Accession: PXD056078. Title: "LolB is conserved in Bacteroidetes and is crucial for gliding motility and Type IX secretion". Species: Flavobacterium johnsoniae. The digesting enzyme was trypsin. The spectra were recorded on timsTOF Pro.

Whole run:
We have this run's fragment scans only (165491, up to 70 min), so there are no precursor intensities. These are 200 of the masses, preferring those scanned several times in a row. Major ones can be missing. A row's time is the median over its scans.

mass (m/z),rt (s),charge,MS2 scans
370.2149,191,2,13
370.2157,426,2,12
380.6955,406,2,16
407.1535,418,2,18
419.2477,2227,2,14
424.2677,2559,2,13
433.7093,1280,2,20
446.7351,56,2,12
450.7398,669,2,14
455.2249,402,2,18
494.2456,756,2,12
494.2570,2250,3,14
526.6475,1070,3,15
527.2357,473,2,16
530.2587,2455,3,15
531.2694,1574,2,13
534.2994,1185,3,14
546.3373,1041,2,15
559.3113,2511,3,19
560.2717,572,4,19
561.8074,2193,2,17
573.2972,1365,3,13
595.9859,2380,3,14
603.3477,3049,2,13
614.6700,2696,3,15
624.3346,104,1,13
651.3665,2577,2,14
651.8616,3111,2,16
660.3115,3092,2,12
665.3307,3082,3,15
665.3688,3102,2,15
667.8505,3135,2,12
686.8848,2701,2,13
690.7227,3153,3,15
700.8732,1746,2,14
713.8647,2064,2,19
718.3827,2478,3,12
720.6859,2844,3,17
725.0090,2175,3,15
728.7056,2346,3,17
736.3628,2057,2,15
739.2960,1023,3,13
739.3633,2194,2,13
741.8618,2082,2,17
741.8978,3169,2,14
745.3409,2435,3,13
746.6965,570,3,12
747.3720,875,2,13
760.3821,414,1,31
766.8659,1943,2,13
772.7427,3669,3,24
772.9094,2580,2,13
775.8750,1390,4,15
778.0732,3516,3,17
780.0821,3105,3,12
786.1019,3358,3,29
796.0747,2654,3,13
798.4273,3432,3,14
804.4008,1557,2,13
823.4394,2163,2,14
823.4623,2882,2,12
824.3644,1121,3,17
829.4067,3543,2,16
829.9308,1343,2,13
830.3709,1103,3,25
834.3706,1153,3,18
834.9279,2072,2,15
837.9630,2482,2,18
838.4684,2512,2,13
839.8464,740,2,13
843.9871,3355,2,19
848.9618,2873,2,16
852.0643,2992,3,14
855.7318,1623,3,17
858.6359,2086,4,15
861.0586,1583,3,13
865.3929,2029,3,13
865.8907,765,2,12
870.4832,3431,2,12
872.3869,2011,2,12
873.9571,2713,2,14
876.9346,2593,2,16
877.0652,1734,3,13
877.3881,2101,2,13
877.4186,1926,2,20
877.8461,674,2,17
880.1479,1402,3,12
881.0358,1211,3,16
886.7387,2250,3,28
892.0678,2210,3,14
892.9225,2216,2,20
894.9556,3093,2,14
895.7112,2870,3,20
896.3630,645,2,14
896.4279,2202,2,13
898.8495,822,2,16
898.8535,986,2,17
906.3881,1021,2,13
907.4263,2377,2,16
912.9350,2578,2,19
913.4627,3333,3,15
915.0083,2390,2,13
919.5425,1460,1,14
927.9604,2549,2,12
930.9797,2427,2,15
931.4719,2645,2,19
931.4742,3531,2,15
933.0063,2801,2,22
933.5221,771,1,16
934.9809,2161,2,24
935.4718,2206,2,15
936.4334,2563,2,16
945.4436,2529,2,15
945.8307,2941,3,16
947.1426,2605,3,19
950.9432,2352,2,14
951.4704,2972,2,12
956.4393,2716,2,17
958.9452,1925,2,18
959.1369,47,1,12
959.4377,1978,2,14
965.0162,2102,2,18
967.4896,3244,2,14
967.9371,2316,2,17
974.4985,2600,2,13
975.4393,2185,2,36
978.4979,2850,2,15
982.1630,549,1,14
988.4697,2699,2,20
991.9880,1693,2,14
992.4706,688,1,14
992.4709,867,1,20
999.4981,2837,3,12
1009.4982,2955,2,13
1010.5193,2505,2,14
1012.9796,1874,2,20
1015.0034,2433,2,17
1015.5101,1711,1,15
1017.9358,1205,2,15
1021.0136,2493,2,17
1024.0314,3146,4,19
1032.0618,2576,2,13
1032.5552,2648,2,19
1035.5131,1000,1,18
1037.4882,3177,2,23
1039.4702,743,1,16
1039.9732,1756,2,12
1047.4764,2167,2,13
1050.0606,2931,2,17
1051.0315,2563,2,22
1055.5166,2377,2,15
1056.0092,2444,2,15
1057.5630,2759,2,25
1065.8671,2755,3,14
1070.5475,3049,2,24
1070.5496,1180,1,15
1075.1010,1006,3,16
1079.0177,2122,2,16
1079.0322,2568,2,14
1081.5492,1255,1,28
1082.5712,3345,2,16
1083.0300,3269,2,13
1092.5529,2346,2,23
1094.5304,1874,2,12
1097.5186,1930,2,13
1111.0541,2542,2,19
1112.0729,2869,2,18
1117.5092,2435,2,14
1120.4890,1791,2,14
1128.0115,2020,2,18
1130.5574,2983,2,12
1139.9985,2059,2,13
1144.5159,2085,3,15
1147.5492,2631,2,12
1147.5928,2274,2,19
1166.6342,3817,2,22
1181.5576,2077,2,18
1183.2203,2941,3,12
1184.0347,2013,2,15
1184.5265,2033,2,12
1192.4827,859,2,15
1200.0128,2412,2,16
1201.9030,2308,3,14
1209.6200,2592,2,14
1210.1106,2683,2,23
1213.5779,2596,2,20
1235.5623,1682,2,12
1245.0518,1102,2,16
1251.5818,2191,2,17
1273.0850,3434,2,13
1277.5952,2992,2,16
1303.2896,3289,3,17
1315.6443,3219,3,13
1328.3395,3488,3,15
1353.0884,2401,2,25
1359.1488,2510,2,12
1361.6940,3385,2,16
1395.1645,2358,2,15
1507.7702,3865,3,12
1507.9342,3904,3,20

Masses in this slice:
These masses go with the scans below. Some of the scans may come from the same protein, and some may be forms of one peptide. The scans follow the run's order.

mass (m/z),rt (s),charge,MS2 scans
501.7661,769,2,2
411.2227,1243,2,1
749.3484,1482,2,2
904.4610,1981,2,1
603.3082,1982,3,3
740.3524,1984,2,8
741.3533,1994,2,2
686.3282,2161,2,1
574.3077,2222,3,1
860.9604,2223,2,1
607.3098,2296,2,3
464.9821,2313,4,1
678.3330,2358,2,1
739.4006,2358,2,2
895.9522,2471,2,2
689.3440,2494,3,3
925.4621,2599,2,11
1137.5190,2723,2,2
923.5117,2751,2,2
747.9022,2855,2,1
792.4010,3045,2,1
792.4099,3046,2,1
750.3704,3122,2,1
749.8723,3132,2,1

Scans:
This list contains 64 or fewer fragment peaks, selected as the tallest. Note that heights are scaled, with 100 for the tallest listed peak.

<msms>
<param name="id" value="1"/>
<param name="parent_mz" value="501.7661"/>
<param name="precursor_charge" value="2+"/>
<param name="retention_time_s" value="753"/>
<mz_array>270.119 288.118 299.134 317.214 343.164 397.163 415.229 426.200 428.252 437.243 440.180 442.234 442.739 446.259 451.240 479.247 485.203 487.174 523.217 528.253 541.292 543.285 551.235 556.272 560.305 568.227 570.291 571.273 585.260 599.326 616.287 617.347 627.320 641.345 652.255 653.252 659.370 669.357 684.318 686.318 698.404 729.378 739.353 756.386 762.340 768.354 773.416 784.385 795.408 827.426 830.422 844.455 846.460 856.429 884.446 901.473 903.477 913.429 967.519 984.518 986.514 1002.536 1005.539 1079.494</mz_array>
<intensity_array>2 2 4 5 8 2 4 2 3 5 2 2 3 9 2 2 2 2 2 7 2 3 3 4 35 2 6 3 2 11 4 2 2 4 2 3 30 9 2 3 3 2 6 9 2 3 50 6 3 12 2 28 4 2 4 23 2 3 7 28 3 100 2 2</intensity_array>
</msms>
Labelled peaks:
317.21,y3
446.26,y4
560.31,y5
659.37,y6
773.42,y7
844.46,y8
901.47,y9
451.24,y9^2+
686.32,b7
856.43,b9
428.25,y4-H2O
543.29,y5-NH3
756.39,y7-NH3
827.43,y8-NH3
884.45,y9-NH3
442.23,y9-H2O^2+
426.20,b5-NH3
768.35,b8-NH3
343.16,int. VNE
Sequence: TGANVNEVAK (firm)

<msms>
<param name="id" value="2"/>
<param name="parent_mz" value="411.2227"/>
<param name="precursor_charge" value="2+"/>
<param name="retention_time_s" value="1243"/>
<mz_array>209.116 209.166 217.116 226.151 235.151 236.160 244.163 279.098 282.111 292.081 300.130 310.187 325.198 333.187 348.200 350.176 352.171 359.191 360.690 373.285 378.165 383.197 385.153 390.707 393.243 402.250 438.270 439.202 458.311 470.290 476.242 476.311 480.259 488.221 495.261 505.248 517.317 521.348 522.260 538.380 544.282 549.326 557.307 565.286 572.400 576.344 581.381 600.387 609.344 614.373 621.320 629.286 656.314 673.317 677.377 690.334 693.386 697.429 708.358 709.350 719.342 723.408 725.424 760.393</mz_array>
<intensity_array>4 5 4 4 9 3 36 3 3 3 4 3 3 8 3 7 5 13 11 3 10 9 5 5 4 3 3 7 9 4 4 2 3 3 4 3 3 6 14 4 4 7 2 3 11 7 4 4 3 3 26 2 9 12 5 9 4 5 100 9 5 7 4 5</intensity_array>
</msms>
Labelled peaks:
244.16,y2
359.19,y3
522.26,y4
621.32,y5
708.36,y6
690.33,y6-H2O
279.10,int. YD
378.17,int. VYD
Sequence: ISVYDPK (firm)

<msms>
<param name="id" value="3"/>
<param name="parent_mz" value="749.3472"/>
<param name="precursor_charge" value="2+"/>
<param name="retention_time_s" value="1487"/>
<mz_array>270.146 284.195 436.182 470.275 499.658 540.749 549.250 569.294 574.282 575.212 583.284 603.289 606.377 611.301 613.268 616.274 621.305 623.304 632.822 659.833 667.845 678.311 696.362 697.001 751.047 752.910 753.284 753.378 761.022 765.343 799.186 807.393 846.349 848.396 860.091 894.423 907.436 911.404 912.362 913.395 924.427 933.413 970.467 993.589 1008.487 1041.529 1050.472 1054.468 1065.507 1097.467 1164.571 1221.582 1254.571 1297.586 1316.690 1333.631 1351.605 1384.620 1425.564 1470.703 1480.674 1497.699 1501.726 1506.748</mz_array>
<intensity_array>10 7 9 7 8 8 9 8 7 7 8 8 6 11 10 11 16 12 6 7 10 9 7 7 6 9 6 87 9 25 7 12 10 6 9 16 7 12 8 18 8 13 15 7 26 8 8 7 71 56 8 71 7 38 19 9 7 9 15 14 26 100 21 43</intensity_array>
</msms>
Labelled peaks:
436.18,y3
678.31,y5
765.34,y6
912.36,y7
1097.47,y9
1297.59,y11
1384.62,y12
1351.61,b12
270.15,b3-H2O
569.29,b6-NH3
1497.70,prec
Sequence: ISSINAM(+15.99)SELC(+57.02)EK (firm)

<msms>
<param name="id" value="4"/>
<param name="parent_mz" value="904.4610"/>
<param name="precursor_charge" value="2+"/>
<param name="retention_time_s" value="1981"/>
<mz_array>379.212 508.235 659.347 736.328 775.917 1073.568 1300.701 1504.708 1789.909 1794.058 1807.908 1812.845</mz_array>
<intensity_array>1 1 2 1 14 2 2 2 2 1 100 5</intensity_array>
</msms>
Labelled peaks:
659.35,y5
1073.57,y9
1300.70,y11
775.92,y13^2+
508.24,b4
1807.91,prec
Sequence: C(+57.02)PHIQVTVVDLNEQR (good)

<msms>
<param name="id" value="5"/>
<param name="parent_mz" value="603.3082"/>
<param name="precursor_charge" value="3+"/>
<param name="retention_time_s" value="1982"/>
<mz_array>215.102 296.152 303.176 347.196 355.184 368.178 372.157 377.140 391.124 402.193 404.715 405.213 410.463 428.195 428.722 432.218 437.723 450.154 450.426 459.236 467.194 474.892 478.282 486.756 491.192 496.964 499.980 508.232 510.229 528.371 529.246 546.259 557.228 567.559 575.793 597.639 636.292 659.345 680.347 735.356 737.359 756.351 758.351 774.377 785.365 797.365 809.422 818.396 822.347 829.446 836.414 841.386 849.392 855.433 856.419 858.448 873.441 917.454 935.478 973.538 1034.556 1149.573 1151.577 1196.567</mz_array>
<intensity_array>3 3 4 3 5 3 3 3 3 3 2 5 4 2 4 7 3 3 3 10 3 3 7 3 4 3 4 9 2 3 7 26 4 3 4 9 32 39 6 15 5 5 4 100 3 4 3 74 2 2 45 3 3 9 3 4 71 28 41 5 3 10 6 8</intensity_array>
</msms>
Labelled peaks:
303.18,y2
432.22,y3
546.26,y4
659.35,y5
774.38,y6
873.44,y7
486.76,y8^2+
508.23,b4
636.29,b5
735.36,b6
368.18,b6^2+
836.41,b7
935.48,b8
1034.56,b9
1149.57,b10
529.25,y4-NH3
756.35,y6-H2O
855.43,y7-H2O
856.42,y7-NH3
377.14,b3-H2O
818.40,b7-H2O
917.45,b8-H2O
459.24,b8-H2O^2+
680.35,b12-NH3^2+
597.64,prec-NH3^3+
215.10,int. VD
Sequence: C(+57.02)PHIQVTVVDLNEQR (firm)

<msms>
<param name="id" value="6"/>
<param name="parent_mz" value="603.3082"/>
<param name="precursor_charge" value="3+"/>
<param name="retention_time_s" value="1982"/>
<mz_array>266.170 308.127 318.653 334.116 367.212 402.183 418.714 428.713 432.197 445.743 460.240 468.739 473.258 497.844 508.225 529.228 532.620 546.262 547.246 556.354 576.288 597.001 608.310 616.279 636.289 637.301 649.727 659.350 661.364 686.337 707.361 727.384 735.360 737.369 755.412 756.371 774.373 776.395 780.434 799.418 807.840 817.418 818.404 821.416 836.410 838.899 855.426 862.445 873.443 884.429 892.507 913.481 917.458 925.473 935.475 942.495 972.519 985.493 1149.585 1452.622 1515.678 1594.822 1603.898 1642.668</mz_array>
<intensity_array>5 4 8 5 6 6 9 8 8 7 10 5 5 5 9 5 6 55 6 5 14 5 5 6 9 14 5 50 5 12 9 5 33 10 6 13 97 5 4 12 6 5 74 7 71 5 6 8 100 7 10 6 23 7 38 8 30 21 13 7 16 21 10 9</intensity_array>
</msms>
The same precursor as scan 5 and at about the same time. Shared peaks include that scan's b6, b7, b8, b10, y4, y5, y6 and y7.
Labelled peaks:
546.26,y4
659.35,y5
774.37,y6
873.44,y7
972.52,y8
508.23,b4
636.29,b5
318.65,b5^2+
735.36,b6
836.41,b7
418.71,b7^2+
935.48,b8
1149.59,b10
817.42,b14^2+
529.23,y4-NH3
756.37,y6-H2O
855.43,y7-H2O
428.71,y7-NH3^2+
818.40,b7-H2O
917.46,b8-H2O
Sequence: C(+57.02)PHIQVTVVDLNEQR (firm)

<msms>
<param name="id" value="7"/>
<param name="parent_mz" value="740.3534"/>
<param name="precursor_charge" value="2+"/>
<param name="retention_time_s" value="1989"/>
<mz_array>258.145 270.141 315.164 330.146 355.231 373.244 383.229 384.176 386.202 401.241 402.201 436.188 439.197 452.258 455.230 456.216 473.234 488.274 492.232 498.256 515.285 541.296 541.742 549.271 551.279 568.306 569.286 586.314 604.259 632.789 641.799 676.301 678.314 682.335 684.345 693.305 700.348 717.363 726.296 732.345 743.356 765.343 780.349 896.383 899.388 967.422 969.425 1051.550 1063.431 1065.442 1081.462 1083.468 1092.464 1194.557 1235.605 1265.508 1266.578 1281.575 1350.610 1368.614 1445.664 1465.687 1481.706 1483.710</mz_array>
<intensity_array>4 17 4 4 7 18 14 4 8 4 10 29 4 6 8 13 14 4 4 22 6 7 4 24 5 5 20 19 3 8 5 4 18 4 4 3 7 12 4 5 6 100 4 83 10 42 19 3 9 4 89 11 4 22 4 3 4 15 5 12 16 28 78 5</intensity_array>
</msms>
Labelled peaks: nothing assigned
Sequence: no peptide assigned

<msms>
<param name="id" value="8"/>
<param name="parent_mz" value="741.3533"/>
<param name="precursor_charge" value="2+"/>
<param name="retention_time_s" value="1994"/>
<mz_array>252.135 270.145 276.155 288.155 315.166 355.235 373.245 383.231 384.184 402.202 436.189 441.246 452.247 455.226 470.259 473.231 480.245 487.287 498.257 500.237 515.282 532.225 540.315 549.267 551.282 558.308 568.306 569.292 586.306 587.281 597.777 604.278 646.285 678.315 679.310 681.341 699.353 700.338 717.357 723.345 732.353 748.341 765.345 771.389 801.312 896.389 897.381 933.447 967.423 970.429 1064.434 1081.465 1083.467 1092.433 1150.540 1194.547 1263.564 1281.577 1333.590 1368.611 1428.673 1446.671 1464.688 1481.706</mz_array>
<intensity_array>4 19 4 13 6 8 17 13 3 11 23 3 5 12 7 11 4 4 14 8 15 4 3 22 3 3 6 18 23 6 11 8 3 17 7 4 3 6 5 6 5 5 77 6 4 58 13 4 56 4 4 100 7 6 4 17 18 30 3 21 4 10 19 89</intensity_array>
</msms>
Relative to scan 3, this peptide measures about 15.99 Da lighter. Recurring here: that scan's y3, y5 and y6. Moved by the same mass: scan 3's y7 to 896.39, y9 to 1081.47, y11 to 1281.58, y12 to 1368.61.
Labelled peaks:
276.16,y2
436.19,y3
549.27,y4
678.32,y5
765.35,y6
896.39,y7
967.42,y8
1081.47,y9
1194.55,y10
597.78,y10^2+
1281.58,y11
1368.61,y12
288.16,b3
515.28,b5
717.36,b7
1064.43,y9-NH3
532.23,y9-H2O^2+
1263.56,y11-H2O
270.15,b3-H2O
383.23,b4-H2O
498.26,b5-NH3
568.31,b6-H2O
569.29,b6-NH3
699.35,b7-H2O
700.34,b7-NH3
487.29,a5
732.35,prec-H2O^2+
315.17,int. SIN
Sequence: ISSINAMSELC(+57.02)EK (firm)

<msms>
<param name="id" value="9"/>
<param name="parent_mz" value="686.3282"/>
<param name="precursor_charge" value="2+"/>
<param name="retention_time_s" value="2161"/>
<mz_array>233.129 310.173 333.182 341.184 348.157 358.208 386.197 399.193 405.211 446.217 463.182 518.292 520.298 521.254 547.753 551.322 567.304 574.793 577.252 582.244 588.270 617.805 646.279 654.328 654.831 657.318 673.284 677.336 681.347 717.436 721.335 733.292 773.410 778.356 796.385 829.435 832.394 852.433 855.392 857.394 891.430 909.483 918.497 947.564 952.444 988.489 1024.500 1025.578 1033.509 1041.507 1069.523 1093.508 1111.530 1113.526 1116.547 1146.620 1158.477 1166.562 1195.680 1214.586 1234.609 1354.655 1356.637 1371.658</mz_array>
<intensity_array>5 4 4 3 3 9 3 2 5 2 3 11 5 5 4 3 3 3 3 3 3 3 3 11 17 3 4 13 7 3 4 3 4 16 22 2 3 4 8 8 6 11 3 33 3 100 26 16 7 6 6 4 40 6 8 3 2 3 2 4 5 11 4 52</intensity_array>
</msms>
Labelled peaks:
405.21,y3
518.29,y4
681.35,y5
341.18,y5^2+
796.39,y6
909.48,y7
1024.50,y8
1111.53,y9
348.16,b3
463.18,b4
1093.51,y9-H2O
547.75,y9-NH3^2+
673.28,b6-H2O
233.13,a2
654.33,prec-CH4SO^2+
1371.66,prec
654.83,prec-CH4SO^2+ isotope
Sequence: M(+15.99)LSDLDYLETR (firm)

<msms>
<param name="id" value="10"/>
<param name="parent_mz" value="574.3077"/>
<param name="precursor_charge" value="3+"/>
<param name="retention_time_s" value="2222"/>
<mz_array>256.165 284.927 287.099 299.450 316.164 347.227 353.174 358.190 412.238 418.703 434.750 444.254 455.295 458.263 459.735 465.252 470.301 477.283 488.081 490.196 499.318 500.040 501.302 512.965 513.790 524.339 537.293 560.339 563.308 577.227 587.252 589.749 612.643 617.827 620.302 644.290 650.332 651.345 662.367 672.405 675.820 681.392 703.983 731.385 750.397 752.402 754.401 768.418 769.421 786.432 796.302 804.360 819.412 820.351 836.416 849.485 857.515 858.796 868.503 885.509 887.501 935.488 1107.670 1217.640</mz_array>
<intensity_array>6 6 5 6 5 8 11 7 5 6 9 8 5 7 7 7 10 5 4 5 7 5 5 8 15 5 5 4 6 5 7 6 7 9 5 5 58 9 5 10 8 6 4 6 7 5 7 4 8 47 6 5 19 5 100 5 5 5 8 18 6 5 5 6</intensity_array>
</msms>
Labelled peaks:
347.23,y3
563.31,y5
650.33,y6
836.42,y7
418.70,y7^2+
935.49,y8
470.30,b4
672.41,b6
786.43,b7
885.51,b8
458.26,y4-H2O
459.74,y8-NH3^2+
768.42,b7-H2O
769.42,b7-NH3
434.75,b8-NH3^2+
857.52,a8
490.20,int. WSSE
Sequence: DKILTTNVWSSELSK (firm)

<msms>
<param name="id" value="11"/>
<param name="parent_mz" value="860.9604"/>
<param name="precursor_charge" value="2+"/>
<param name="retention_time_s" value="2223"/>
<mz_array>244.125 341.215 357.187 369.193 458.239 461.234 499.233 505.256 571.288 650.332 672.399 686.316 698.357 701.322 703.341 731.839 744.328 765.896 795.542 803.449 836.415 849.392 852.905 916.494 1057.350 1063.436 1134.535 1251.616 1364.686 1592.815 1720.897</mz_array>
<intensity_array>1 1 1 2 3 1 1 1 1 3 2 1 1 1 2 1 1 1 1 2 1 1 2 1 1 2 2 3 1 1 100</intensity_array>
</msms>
The same neutral mass as scan 10, at another charge and at about the same time. The peaks in common include that scan's b6, y6 and y7.
Labelled peaks:
650.33,y6
836.42,y7
1251.62,y11
1364.69,y12
803.45,y14^2+
244.13,b2
672.40,b6
571.29,b10-NH3^2+
1720.90,prec
Sequence: DKILTTNVWSSELSK (good)

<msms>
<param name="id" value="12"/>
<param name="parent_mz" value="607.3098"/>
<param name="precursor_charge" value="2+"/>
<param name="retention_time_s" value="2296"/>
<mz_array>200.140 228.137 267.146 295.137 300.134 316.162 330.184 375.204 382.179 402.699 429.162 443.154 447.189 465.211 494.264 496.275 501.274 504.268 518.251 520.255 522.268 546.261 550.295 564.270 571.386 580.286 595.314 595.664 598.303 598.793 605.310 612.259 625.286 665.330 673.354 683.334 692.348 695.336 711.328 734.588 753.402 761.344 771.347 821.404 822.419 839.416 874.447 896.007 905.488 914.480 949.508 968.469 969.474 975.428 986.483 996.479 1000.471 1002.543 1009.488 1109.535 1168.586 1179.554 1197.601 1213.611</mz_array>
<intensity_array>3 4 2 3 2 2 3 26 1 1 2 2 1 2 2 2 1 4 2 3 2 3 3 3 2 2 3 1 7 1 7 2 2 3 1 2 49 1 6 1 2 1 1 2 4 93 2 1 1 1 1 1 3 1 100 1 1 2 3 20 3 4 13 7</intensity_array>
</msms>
Labelled peaks:
504.27,y4
605.31,y5
692.35,y6
839.42,y7
986.48,y8
550.30,y9^2+
228.14,b2
375.20,b3
522.27,b4
821.40,y7-H2O
968.47,y8-H2O
969.47,y8-NH3
200.14,a2
598.30,prec-H2O^2+
598.79,prec-NH3^2+
1213.61,prec
382.18,int. FFS
Sequence: NLFFSTEVEK (firm)

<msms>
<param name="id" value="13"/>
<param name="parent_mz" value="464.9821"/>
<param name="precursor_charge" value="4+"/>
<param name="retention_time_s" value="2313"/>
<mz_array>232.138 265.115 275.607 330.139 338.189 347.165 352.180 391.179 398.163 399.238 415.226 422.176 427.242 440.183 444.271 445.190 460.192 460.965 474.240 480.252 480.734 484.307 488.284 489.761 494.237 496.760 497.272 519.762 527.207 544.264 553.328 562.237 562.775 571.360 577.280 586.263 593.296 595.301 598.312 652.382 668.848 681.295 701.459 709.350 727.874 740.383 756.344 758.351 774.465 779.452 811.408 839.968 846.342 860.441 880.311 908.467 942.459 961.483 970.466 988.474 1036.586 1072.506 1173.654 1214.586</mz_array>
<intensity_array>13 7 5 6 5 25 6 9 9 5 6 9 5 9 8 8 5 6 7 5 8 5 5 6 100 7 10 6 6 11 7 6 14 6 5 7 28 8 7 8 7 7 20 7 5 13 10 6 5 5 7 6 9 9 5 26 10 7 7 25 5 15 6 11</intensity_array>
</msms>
Labelled peaks:
232.14,y2
347.17,y3
494.24,y4
593.30,y5
740.38,y6
811.41,y7
908.47,y8
330.14,y3-NH3
440.18,int. YEF
Sequence: IYEFMHKPAFVFDGR (firm)

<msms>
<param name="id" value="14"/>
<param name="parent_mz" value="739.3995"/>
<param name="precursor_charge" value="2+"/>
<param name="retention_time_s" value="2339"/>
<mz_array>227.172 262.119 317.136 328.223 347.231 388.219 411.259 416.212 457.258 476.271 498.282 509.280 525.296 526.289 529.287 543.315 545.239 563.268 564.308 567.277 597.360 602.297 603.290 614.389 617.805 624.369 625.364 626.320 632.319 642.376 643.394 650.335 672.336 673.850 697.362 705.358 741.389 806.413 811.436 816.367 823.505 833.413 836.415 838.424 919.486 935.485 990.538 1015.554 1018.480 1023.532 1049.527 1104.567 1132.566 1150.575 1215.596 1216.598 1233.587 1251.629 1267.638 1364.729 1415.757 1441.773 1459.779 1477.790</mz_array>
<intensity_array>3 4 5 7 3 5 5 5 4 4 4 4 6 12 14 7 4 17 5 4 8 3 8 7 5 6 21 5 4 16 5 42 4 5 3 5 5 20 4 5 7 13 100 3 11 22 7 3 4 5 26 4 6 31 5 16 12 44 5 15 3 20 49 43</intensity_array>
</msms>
Relative to scan 10, this peptide measures about 243.12 Da lighter. The peaks in common include scan 10's y3, y6, y7 and y8. Moved by the same mass: that scan's b7 to 543.32 (b5 here).
Labelled peaks:
347.23,y3
476.27,y4
650.34,y6
836.42,y7
935.49,y8
1049.53,y9
1150.58,y10
1251.63,y11
626.32,y11^2+
227.17,b2
328.22,b3
543.32,b5
642.38,b6
632.32,y6-H2O
1132.57,y10-H2O
567.28,y10-NH3^2+
617.81,y11-NH3^2+
673.85,y12-H2O^2+
411.26,b4-H2O
526.29,b5-NH3
624.37,b6-H2O
625.36,b6-NH3
811.44,b7-NH3
614.39,a6
1477.79,prec
416.21,int. TTNV
Sequence: ILTTNVWSSELSK (firm)

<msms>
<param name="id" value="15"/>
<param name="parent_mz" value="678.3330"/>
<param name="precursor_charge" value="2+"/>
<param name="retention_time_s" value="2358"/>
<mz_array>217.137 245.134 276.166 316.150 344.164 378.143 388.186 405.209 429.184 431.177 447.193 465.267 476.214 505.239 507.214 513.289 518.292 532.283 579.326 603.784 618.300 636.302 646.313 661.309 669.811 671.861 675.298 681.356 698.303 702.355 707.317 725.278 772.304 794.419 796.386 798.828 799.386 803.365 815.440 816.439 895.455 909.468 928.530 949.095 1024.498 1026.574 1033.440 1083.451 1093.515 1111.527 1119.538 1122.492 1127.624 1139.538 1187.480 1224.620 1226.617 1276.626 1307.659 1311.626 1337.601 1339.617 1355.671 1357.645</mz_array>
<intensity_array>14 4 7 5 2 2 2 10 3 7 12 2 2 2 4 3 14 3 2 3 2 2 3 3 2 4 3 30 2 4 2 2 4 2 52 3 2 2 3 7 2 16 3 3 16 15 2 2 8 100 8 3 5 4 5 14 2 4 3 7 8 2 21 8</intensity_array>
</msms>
Against scan 9, the neutral mass is about 15.99 Da lighter. Recurring here: scan 9's y3, y4, y5, y6, y7, y8 and y9. Shifted by that mass: scan 9's b4 to 447.19.
Labelled peaks:
276.17,y2
405.21,y3
518.29,y4
681.36,y5
796.39,y6
909.47,y7
1024.50,y8
1111.53,y9
1224.62,y10
245.13,b2
447.19,b4
675.30,b6
388.19,y3-NH3
1093.52,y9-H2O
429.18,b4-H2O
217.14,a2
669.81,prec-NH3^2+
316.15,int. LSD
431.18,int. SDLD
Sequence: MLSDLDYLETR (firm)

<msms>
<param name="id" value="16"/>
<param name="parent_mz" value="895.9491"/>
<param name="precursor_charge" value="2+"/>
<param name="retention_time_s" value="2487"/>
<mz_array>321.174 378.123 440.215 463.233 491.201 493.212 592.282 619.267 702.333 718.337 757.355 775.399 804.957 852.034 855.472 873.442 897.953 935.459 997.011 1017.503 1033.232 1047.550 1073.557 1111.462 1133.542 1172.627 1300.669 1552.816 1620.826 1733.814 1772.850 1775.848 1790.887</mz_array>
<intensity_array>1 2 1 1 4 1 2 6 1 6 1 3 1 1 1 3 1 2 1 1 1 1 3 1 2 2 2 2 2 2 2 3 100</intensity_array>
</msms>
Labelled peaks:
873.44,y7
1073.56,y9
1172.63,y10
1300.67,y11
378.12,b3
491.20,b4
619.27,b5
718.34,b6
1017.50,b9
757.36,y6-NH3
1790.89,prec
Sequence: C(+39.99)PHIQVTVVDLNEQR (tentative)

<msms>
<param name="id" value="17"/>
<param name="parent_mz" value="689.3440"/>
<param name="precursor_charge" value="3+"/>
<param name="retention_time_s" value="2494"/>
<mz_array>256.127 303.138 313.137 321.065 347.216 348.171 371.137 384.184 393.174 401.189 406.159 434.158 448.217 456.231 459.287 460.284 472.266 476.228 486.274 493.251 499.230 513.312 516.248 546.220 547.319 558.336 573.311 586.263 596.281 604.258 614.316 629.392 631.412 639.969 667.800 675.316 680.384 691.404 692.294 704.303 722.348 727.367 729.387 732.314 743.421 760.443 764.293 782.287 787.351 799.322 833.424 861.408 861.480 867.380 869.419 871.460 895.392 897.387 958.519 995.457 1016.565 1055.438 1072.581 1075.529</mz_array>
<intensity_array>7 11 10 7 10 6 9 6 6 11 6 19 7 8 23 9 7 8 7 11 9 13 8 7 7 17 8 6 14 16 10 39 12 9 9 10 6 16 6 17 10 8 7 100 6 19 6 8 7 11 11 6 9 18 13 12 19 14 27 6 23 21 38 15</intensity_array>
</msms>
Labelled peaks:
459.29,y4
629.39,y6
760.44,y7
861.48,y8
1072.58,y11
434.16,b3
604.26,b5
732.31,b7
895.39,b8
743.42,y7-NH3
406.16,a3
867.38,a8
256.13,int. GPT
Sequence: IC(+57.02)C(+57.02)IGAGYVGGPTMAVIAQK (good)

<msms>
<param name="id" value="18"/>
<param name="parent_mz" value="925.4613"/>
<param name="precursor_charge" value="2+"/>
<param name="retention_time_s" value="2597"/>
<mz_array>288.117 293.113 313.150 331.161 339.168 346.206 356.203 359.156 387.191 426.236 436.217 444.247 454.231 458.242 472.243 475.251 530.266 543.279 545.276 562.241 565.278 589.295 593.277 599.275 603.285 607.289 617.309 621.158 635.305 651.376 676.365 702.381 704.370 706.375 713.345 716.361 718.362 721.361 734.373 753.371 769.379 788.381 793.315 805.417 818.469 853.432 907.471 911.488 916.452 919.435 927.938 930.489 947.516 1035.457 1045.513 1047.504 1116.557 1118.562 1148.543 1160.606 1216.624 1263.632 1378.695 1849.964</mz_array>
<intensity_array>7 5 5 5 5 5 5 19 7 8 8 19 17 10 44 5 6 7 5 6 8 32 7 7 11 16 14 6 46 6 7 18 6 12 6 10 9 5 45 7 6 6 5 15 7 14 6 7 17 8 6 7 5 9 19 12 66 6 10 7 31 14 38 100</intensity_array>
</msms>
Labelled peaks:
346.21,y3
475.25,y4
589.30,y5
702.38,y6
930.49,y8
1045.51,y9
1116.56,y10
1378.70,y12
288.12,b3
359.16,b4
472.24,b5
635.31,b6
734.37,b7
805.42,b8
1035.46,b10
1148.54,b11
454.23,b5-H2O
716.36,b7-H2O
331.16,a4
444.25,a5
706.38,a7
916.45,prec-H2O^2+
Sequence: ESAAIYVADDLINEQAK (firm)

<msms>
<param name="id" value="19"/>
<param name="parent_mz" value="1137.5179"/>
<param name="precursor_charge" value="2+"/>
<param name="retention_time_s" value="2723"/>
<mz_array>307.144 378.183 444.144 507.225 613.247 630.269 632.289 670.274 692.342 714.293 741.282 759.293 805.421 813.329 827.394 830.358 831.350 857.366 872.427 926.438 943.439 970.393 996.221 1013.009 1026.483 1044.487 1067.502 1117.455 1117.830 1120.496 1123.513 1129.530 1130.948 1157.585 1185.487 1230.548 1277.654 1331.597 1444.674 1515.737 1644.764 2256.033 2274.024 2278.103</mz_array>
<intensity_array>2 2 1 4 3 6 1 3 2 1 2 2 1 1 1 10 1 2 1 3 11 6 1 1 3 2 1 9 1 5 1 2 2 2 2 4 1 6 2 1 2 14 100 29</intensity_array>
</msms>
Labelled peaks:
307.14,y2
378.18,y3
507.23,y4
670.27,y5
970.39,y8
1117.46,y9
1230.55,y10
1331.60,y11
1444.67,y12
1515.74,y13
1644.76,y14
630.27,b6
830.36,b8
943.44,b9
1044.49,b10
1157.59,b11
613.25,b6-NH3
813.33,b8-NH3
1026.48,b10-H2O
2274.02,prec
Sequence: SEVENAEALTIFDNAYEAC(+57.02)K (firm)

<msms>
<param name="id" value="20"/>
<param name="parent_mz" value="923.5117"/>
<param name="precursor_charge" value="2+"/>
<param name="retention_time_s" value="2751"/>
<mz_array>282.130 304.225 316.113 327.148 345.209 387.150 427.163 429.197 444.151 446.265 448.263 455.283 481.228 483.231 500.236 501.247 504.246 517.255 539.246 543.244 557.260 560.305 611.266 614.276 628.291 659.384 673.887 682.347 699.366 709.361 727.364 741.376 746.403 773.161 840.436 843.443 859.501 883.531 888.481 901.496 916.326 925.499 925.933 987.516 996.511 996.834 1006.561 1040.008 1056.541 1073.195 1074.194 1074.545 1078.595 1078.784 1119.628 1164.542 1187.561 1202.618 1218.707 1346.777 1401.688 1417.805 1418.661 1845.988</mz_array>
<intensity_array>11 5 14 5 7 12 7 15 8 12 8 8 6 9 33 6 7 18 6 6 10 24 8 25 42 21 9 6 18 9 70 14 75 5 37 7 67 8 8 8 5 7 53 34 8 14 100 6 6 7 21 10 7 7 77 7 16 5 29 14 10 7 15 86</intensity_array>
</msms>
Labelled peaks:
345.21,y3
446.27,y4
560.31,y5
659.38,y6
746.40,y7
859.50,y8
1006.56,y9
1119.63,y10
1218.71,y11
1346.78,y12
673.89,y12^2+
1417.81,y13
429.20,b4
500.24,b5
628.29,b6
727.36,b7
840.44,b8
987.52,b9
611.27,b6-NH3
709.36,b7-H2O
699.37,a7
1845.99,prec
316.11,int. DEA
Sequence: AIDEAQVIFISVNTPTK (good)

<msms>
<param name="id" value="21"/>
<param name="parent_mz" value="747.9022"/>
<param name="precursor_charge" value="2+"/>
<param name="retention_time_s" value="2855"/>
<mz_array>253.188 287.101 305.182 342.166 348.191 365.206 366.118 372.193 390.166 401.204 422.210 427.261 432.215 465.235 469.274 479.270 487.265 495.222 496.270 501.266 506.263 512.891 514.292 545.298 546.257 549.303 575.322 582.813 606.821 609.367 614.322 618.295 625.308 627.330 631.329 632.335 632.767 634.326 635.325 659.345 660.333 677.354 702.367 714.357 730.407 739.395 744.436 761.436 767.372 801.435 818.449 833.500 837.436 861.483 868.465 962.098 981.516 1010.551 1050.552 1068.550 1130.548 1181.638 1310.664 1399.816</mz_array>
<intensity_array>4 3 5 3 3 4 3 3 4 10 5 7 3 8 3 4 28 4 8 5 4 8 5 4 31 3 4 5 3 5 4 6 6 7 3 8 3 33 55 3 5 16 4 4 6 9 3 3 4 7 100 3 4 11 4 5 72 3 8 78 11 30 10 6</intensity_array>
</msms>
Labelled peaks:
487.27,y4
634.33,y5
818.45,y7
981.52,y8
1068.55,y9
1181.64,y10
1310.66,y11
427.26,b4
514.29,b5
677.35,b6
861.48,b8
365.21,y6-H2O^2+
801.44,y7-NH3
1050.55,y9-H2O
582.81,y10-NH3^2+
496.27,b5-H2O
659.35,b6-H2O
739.40,prec-NH3^2+
348.19,int. YAL
Sequence: ALELSYALFSQPR (firm)

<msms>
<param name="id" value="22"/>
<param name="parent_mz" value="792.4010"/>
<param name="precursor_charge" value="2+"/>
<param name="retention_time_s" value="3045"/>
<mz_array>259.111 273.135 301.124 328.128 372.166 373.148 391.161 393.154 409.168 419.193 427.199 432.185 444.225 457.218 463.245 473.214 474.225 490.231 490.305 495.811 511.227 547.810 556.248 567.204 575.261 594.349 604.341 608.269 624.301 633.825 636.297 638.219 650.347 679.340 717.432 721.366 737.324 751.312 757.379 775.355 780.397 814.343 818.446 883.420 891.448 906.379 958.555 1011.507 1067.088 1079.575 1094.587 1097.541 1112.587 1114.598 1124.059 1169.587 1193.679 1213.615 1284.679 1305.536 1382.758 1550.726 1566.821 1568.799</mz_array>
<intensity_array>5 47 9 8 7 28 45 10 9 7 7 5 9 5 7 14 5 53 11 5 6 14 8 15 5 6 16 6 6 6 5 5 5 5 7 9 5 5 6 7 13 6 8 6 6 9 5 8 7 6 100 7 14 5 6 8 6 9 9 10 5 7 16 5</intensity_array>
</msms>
Labelled peaks:
650.35,y5
1094.59,y9
1193.68,y10
391.16,b3
490.23,b4
259.11,b2-H2O
373.15,b3-H2O
Sequence: EFNVPLYAEFINK (fair)
Likely interfering peptide: NWATTYMINPFVK (2+), giving b3 372.17, b4 473.21, y4 490.31, y5 604.34, y6 717.43, b6 737.32, y9 1112.59

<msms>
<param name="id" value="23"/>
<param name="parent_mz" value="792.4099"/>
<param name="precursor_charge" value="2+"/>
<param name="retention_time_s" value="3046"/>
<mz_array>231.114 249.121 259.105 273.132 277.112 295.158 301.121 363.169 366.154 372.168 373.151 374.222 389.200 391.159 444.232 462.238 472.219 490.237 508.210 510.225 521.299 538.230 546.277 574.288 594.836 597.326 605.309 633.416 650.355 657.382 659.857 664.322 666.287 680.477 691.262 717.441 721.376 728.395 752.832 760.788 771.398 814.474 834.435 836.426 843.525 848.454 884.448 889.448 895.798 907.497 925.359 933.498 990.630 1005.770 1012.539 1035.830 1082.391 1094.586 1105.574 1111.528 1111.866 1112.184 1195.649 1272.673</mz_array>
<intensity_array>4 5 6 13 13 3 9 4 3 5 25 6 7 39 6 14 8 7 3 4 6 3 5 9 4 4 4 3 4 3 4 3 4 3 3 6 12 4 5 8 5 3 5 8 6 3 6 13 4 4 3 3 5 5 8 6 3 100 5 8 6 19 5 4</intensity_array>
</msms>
Labelled peaks:
521.30,y4
650.36,y5
721.38,y6
884.45,y7
1094.59,y9
597.33,y10^2+
391.16,b3
490.24,b4
259.11,b2-H2O
373.15,b3-H2O
472.22,b4-H2O
249.12,a2
363.17,a3
574.29,int. PLYAE
Sequence: EFNVPLYAEFINK (firm)

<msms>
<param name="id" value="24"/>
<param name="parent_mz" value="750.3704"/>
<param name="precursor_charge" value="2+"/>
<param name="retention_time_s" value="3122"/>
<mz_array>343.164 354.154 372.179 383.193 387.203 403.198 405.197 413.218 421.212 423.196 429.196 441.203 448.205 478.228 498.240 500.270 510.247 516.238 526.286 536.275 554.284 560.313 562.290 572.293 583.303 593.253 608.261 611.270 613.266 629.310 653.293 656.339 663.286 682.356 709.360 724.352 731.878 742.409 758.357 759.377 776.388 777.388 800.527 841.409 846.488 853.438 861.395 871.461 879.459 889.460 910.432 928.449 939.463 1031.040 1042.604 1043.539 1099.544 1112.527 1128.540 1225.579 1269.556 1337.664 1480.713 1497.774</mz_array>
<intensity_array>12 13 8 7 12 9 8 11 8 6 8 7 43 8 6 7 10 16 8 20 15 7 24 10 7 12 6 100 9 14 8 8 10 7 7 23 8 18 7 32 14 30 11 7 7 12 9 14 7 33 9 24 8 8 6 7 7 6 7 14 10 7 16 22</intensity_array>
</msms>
Labelled peaks:
448.21,y5
611.27,y6
724.35,y7
928.45,y9
1128.54,y11
372.18,b3
572.29,b5
629.31,b6
776.39,b7
889.46,b8
1337.66,b12
593.25,y6-H2O
910.43,y9-H2O
441.20,b4-H2O
554.28,b5-H2O
758.36,b7-H2O
871.46,b8-H2O
343.16,int. N(+0.98)GIG
Sequence: ELESIGFIYN(+0.98)GIGS (good)

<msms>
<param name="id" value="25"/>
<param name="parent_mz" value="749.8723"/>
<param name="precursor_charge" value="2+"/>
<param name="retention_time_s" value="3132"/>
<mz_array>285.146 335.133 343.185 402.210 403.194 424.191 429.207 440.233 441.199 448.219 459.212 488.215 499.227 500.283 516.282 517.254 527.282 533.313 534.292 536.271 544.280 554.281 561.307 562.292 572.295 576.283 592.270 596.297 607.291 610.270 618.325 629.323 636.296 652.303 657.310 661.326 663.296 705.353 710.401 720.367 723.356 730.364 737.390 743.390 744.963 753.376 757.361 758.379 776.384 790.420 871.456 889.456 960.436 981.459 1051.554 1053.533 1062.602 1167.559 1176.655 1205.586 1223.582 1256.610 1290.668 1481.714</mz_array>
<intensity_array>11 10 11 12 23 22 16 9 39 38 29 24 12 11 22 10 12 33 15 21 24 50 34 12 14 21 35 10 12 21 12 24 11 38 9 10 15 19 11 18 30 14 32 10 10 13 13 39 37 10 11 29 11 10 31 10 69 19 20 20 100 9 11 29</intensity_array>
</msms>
Against scan 24, the neutral mass is about 1.00 Da lighter. Shared peaks include that scan's b5, b6, b7 and b8. Moved by the same mass: that scan's y7 to 723.36.
Labelled peaks:
723.36,y7
1256.61,y12
459.21,b4
572.30,b5
629.32,b6
776.38,b7
889.46,b8
1223.58,b11
429.21,y5-H2O
592.27,y6-H2O
705.35,y7-H2O
441.20,b4-H2O
554.28,b5-H2O
758.38,b7-H2O
871.46,b8-H2O
1205.59,b11-H2O
335.13,int. YNG
448.22,int. IYNG
Sequence: ELESIGFIYNGIGS (firm)

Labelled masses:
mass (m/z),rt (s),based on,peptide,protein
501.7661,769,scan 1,TGANVNEVAK,UDP-glucose 6-dehydrogenase (A5FN20)
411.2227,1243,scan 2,ISVYDPK,UDP-glucose 6-dehydrogenase (A5FN20)
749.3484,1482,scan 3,ISSINAM(+15.99)SELC(+57.02)EK,UDP-glucose 6-dehydrogenase (A5FN20)
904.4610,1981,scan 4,C(+57.02)PHIQVTVVDLNEQR,UDP-glucose 6-dehydrogenase (A5FN20)
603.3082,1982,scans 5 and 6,C(+57.02)PHIQVTVVDLNEQR,UDP-glucose 6-dehydrogenase (A5FN20)
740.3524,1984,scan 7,unlabelled,-
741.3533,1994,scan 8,ISSINAMSELC(+57.02)EK,UDP-glucose 6-dehydrogenase (A5FN20)
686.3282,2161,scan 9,M(+15.99)LSDLDYLETR,UDP-glucose 6-dehydrogenase (A5FN20)
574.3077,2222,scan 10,DKILTTNVWSSELSK,UDP-glucose 6-dehydrogenase (A5FN20)
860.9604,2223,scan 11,DKILTTNVWSSELSK,UDP-glucose 6-dehydrogenase (A5FN20)
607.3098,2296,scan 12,NLFFSTEVEK,UDP-glucose 6-dehydrogenase (A5FN20)
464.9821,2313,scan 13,IYEFMHKPAFVFDGR,UDP-glucose 6-dehydrogenase (A5FN20)
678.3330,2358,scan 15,MLSDLDYLETR,UDP-glucose 6-dehydrogenase (A5FN20)
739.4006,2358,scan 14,ILTTNVWSSELSK,UDP-glucose 6-dehydrogenase (A5FN20)
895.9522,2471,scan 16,C(+39.99)PHIQVTVVDLNEQR (only a guess),"UDP-glucose 6-dehydrogenase (A5FN20), if the peptide is right"
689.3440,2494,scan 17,IC(+57.02)C(+57.02)IGAGYVGGPTMAVIAQK,UDP-glucose 6-dehydrogenase (A5FN20)
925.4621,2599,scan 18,ESAAIYVADDLINEQAK,UDP-glucose 6-dehydrogenase (A5FN20)
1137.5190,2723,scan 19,SEVENAEALTIFDNAYEAC(+57.02)K,UDP-glucose 6-dehydrogenase (A5FN20)
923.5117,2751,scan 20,AIDEAQVIFISVNTPTK,UDP-glucose 6-dehydrogenase (A5FN20)
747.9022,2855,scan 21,ALELSYALFSQPR,Hydrolase or acyltransferase (Alpha/beta hydrolase superfamily)-like protein (A5FNF1)
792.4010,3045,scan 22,EFNVPLYAEFINK (uncertain),"Hydrolase or acyltransferase (Alpha/beta hydrolase superfamily)-like protein (A5FNF1), if the peptide is right"
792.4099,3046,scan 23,EFNVPLYAEFINK,Hydrolase or acyltransferase (Alpha/beta hydrolase superfamily)-like protein (A5FNF1)
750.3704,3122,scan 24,ELESIGFIYN(+0.98)GIGS,UDP-glucose 6-dehydrogenase (A5FN20)
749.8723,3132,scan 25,ELESIGFIYNGIGS,UDP-glucose 6-dehydrogenase (A5FN20)

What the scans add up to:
- Scans 1, 2, 3, 4, 5, 6, 8, 9, 10, 11, 12, 13, 14, 15, 17, 18, 19, 20, 24 and 25: 14 peptides of UDP-glucose 6-dehydrogenase (Fjoh_0358, A5FN20). These scans cover residues 6-40, 70-96, 207-221, 232-254, 348-371, 377-407, 429-443 and 450-463 of its 463 residues. Scan 16 may belong here too.
- Scans 21 and 23: 2 peptides of Hydrolase or acyltransferase (Alpha/beta hydrolase superfamily)-like protein (Fjoh_0235, A5FNF1). These scans cover residues 30-42 and 124-136 of its 287 residues. Scan 22 may belong here too.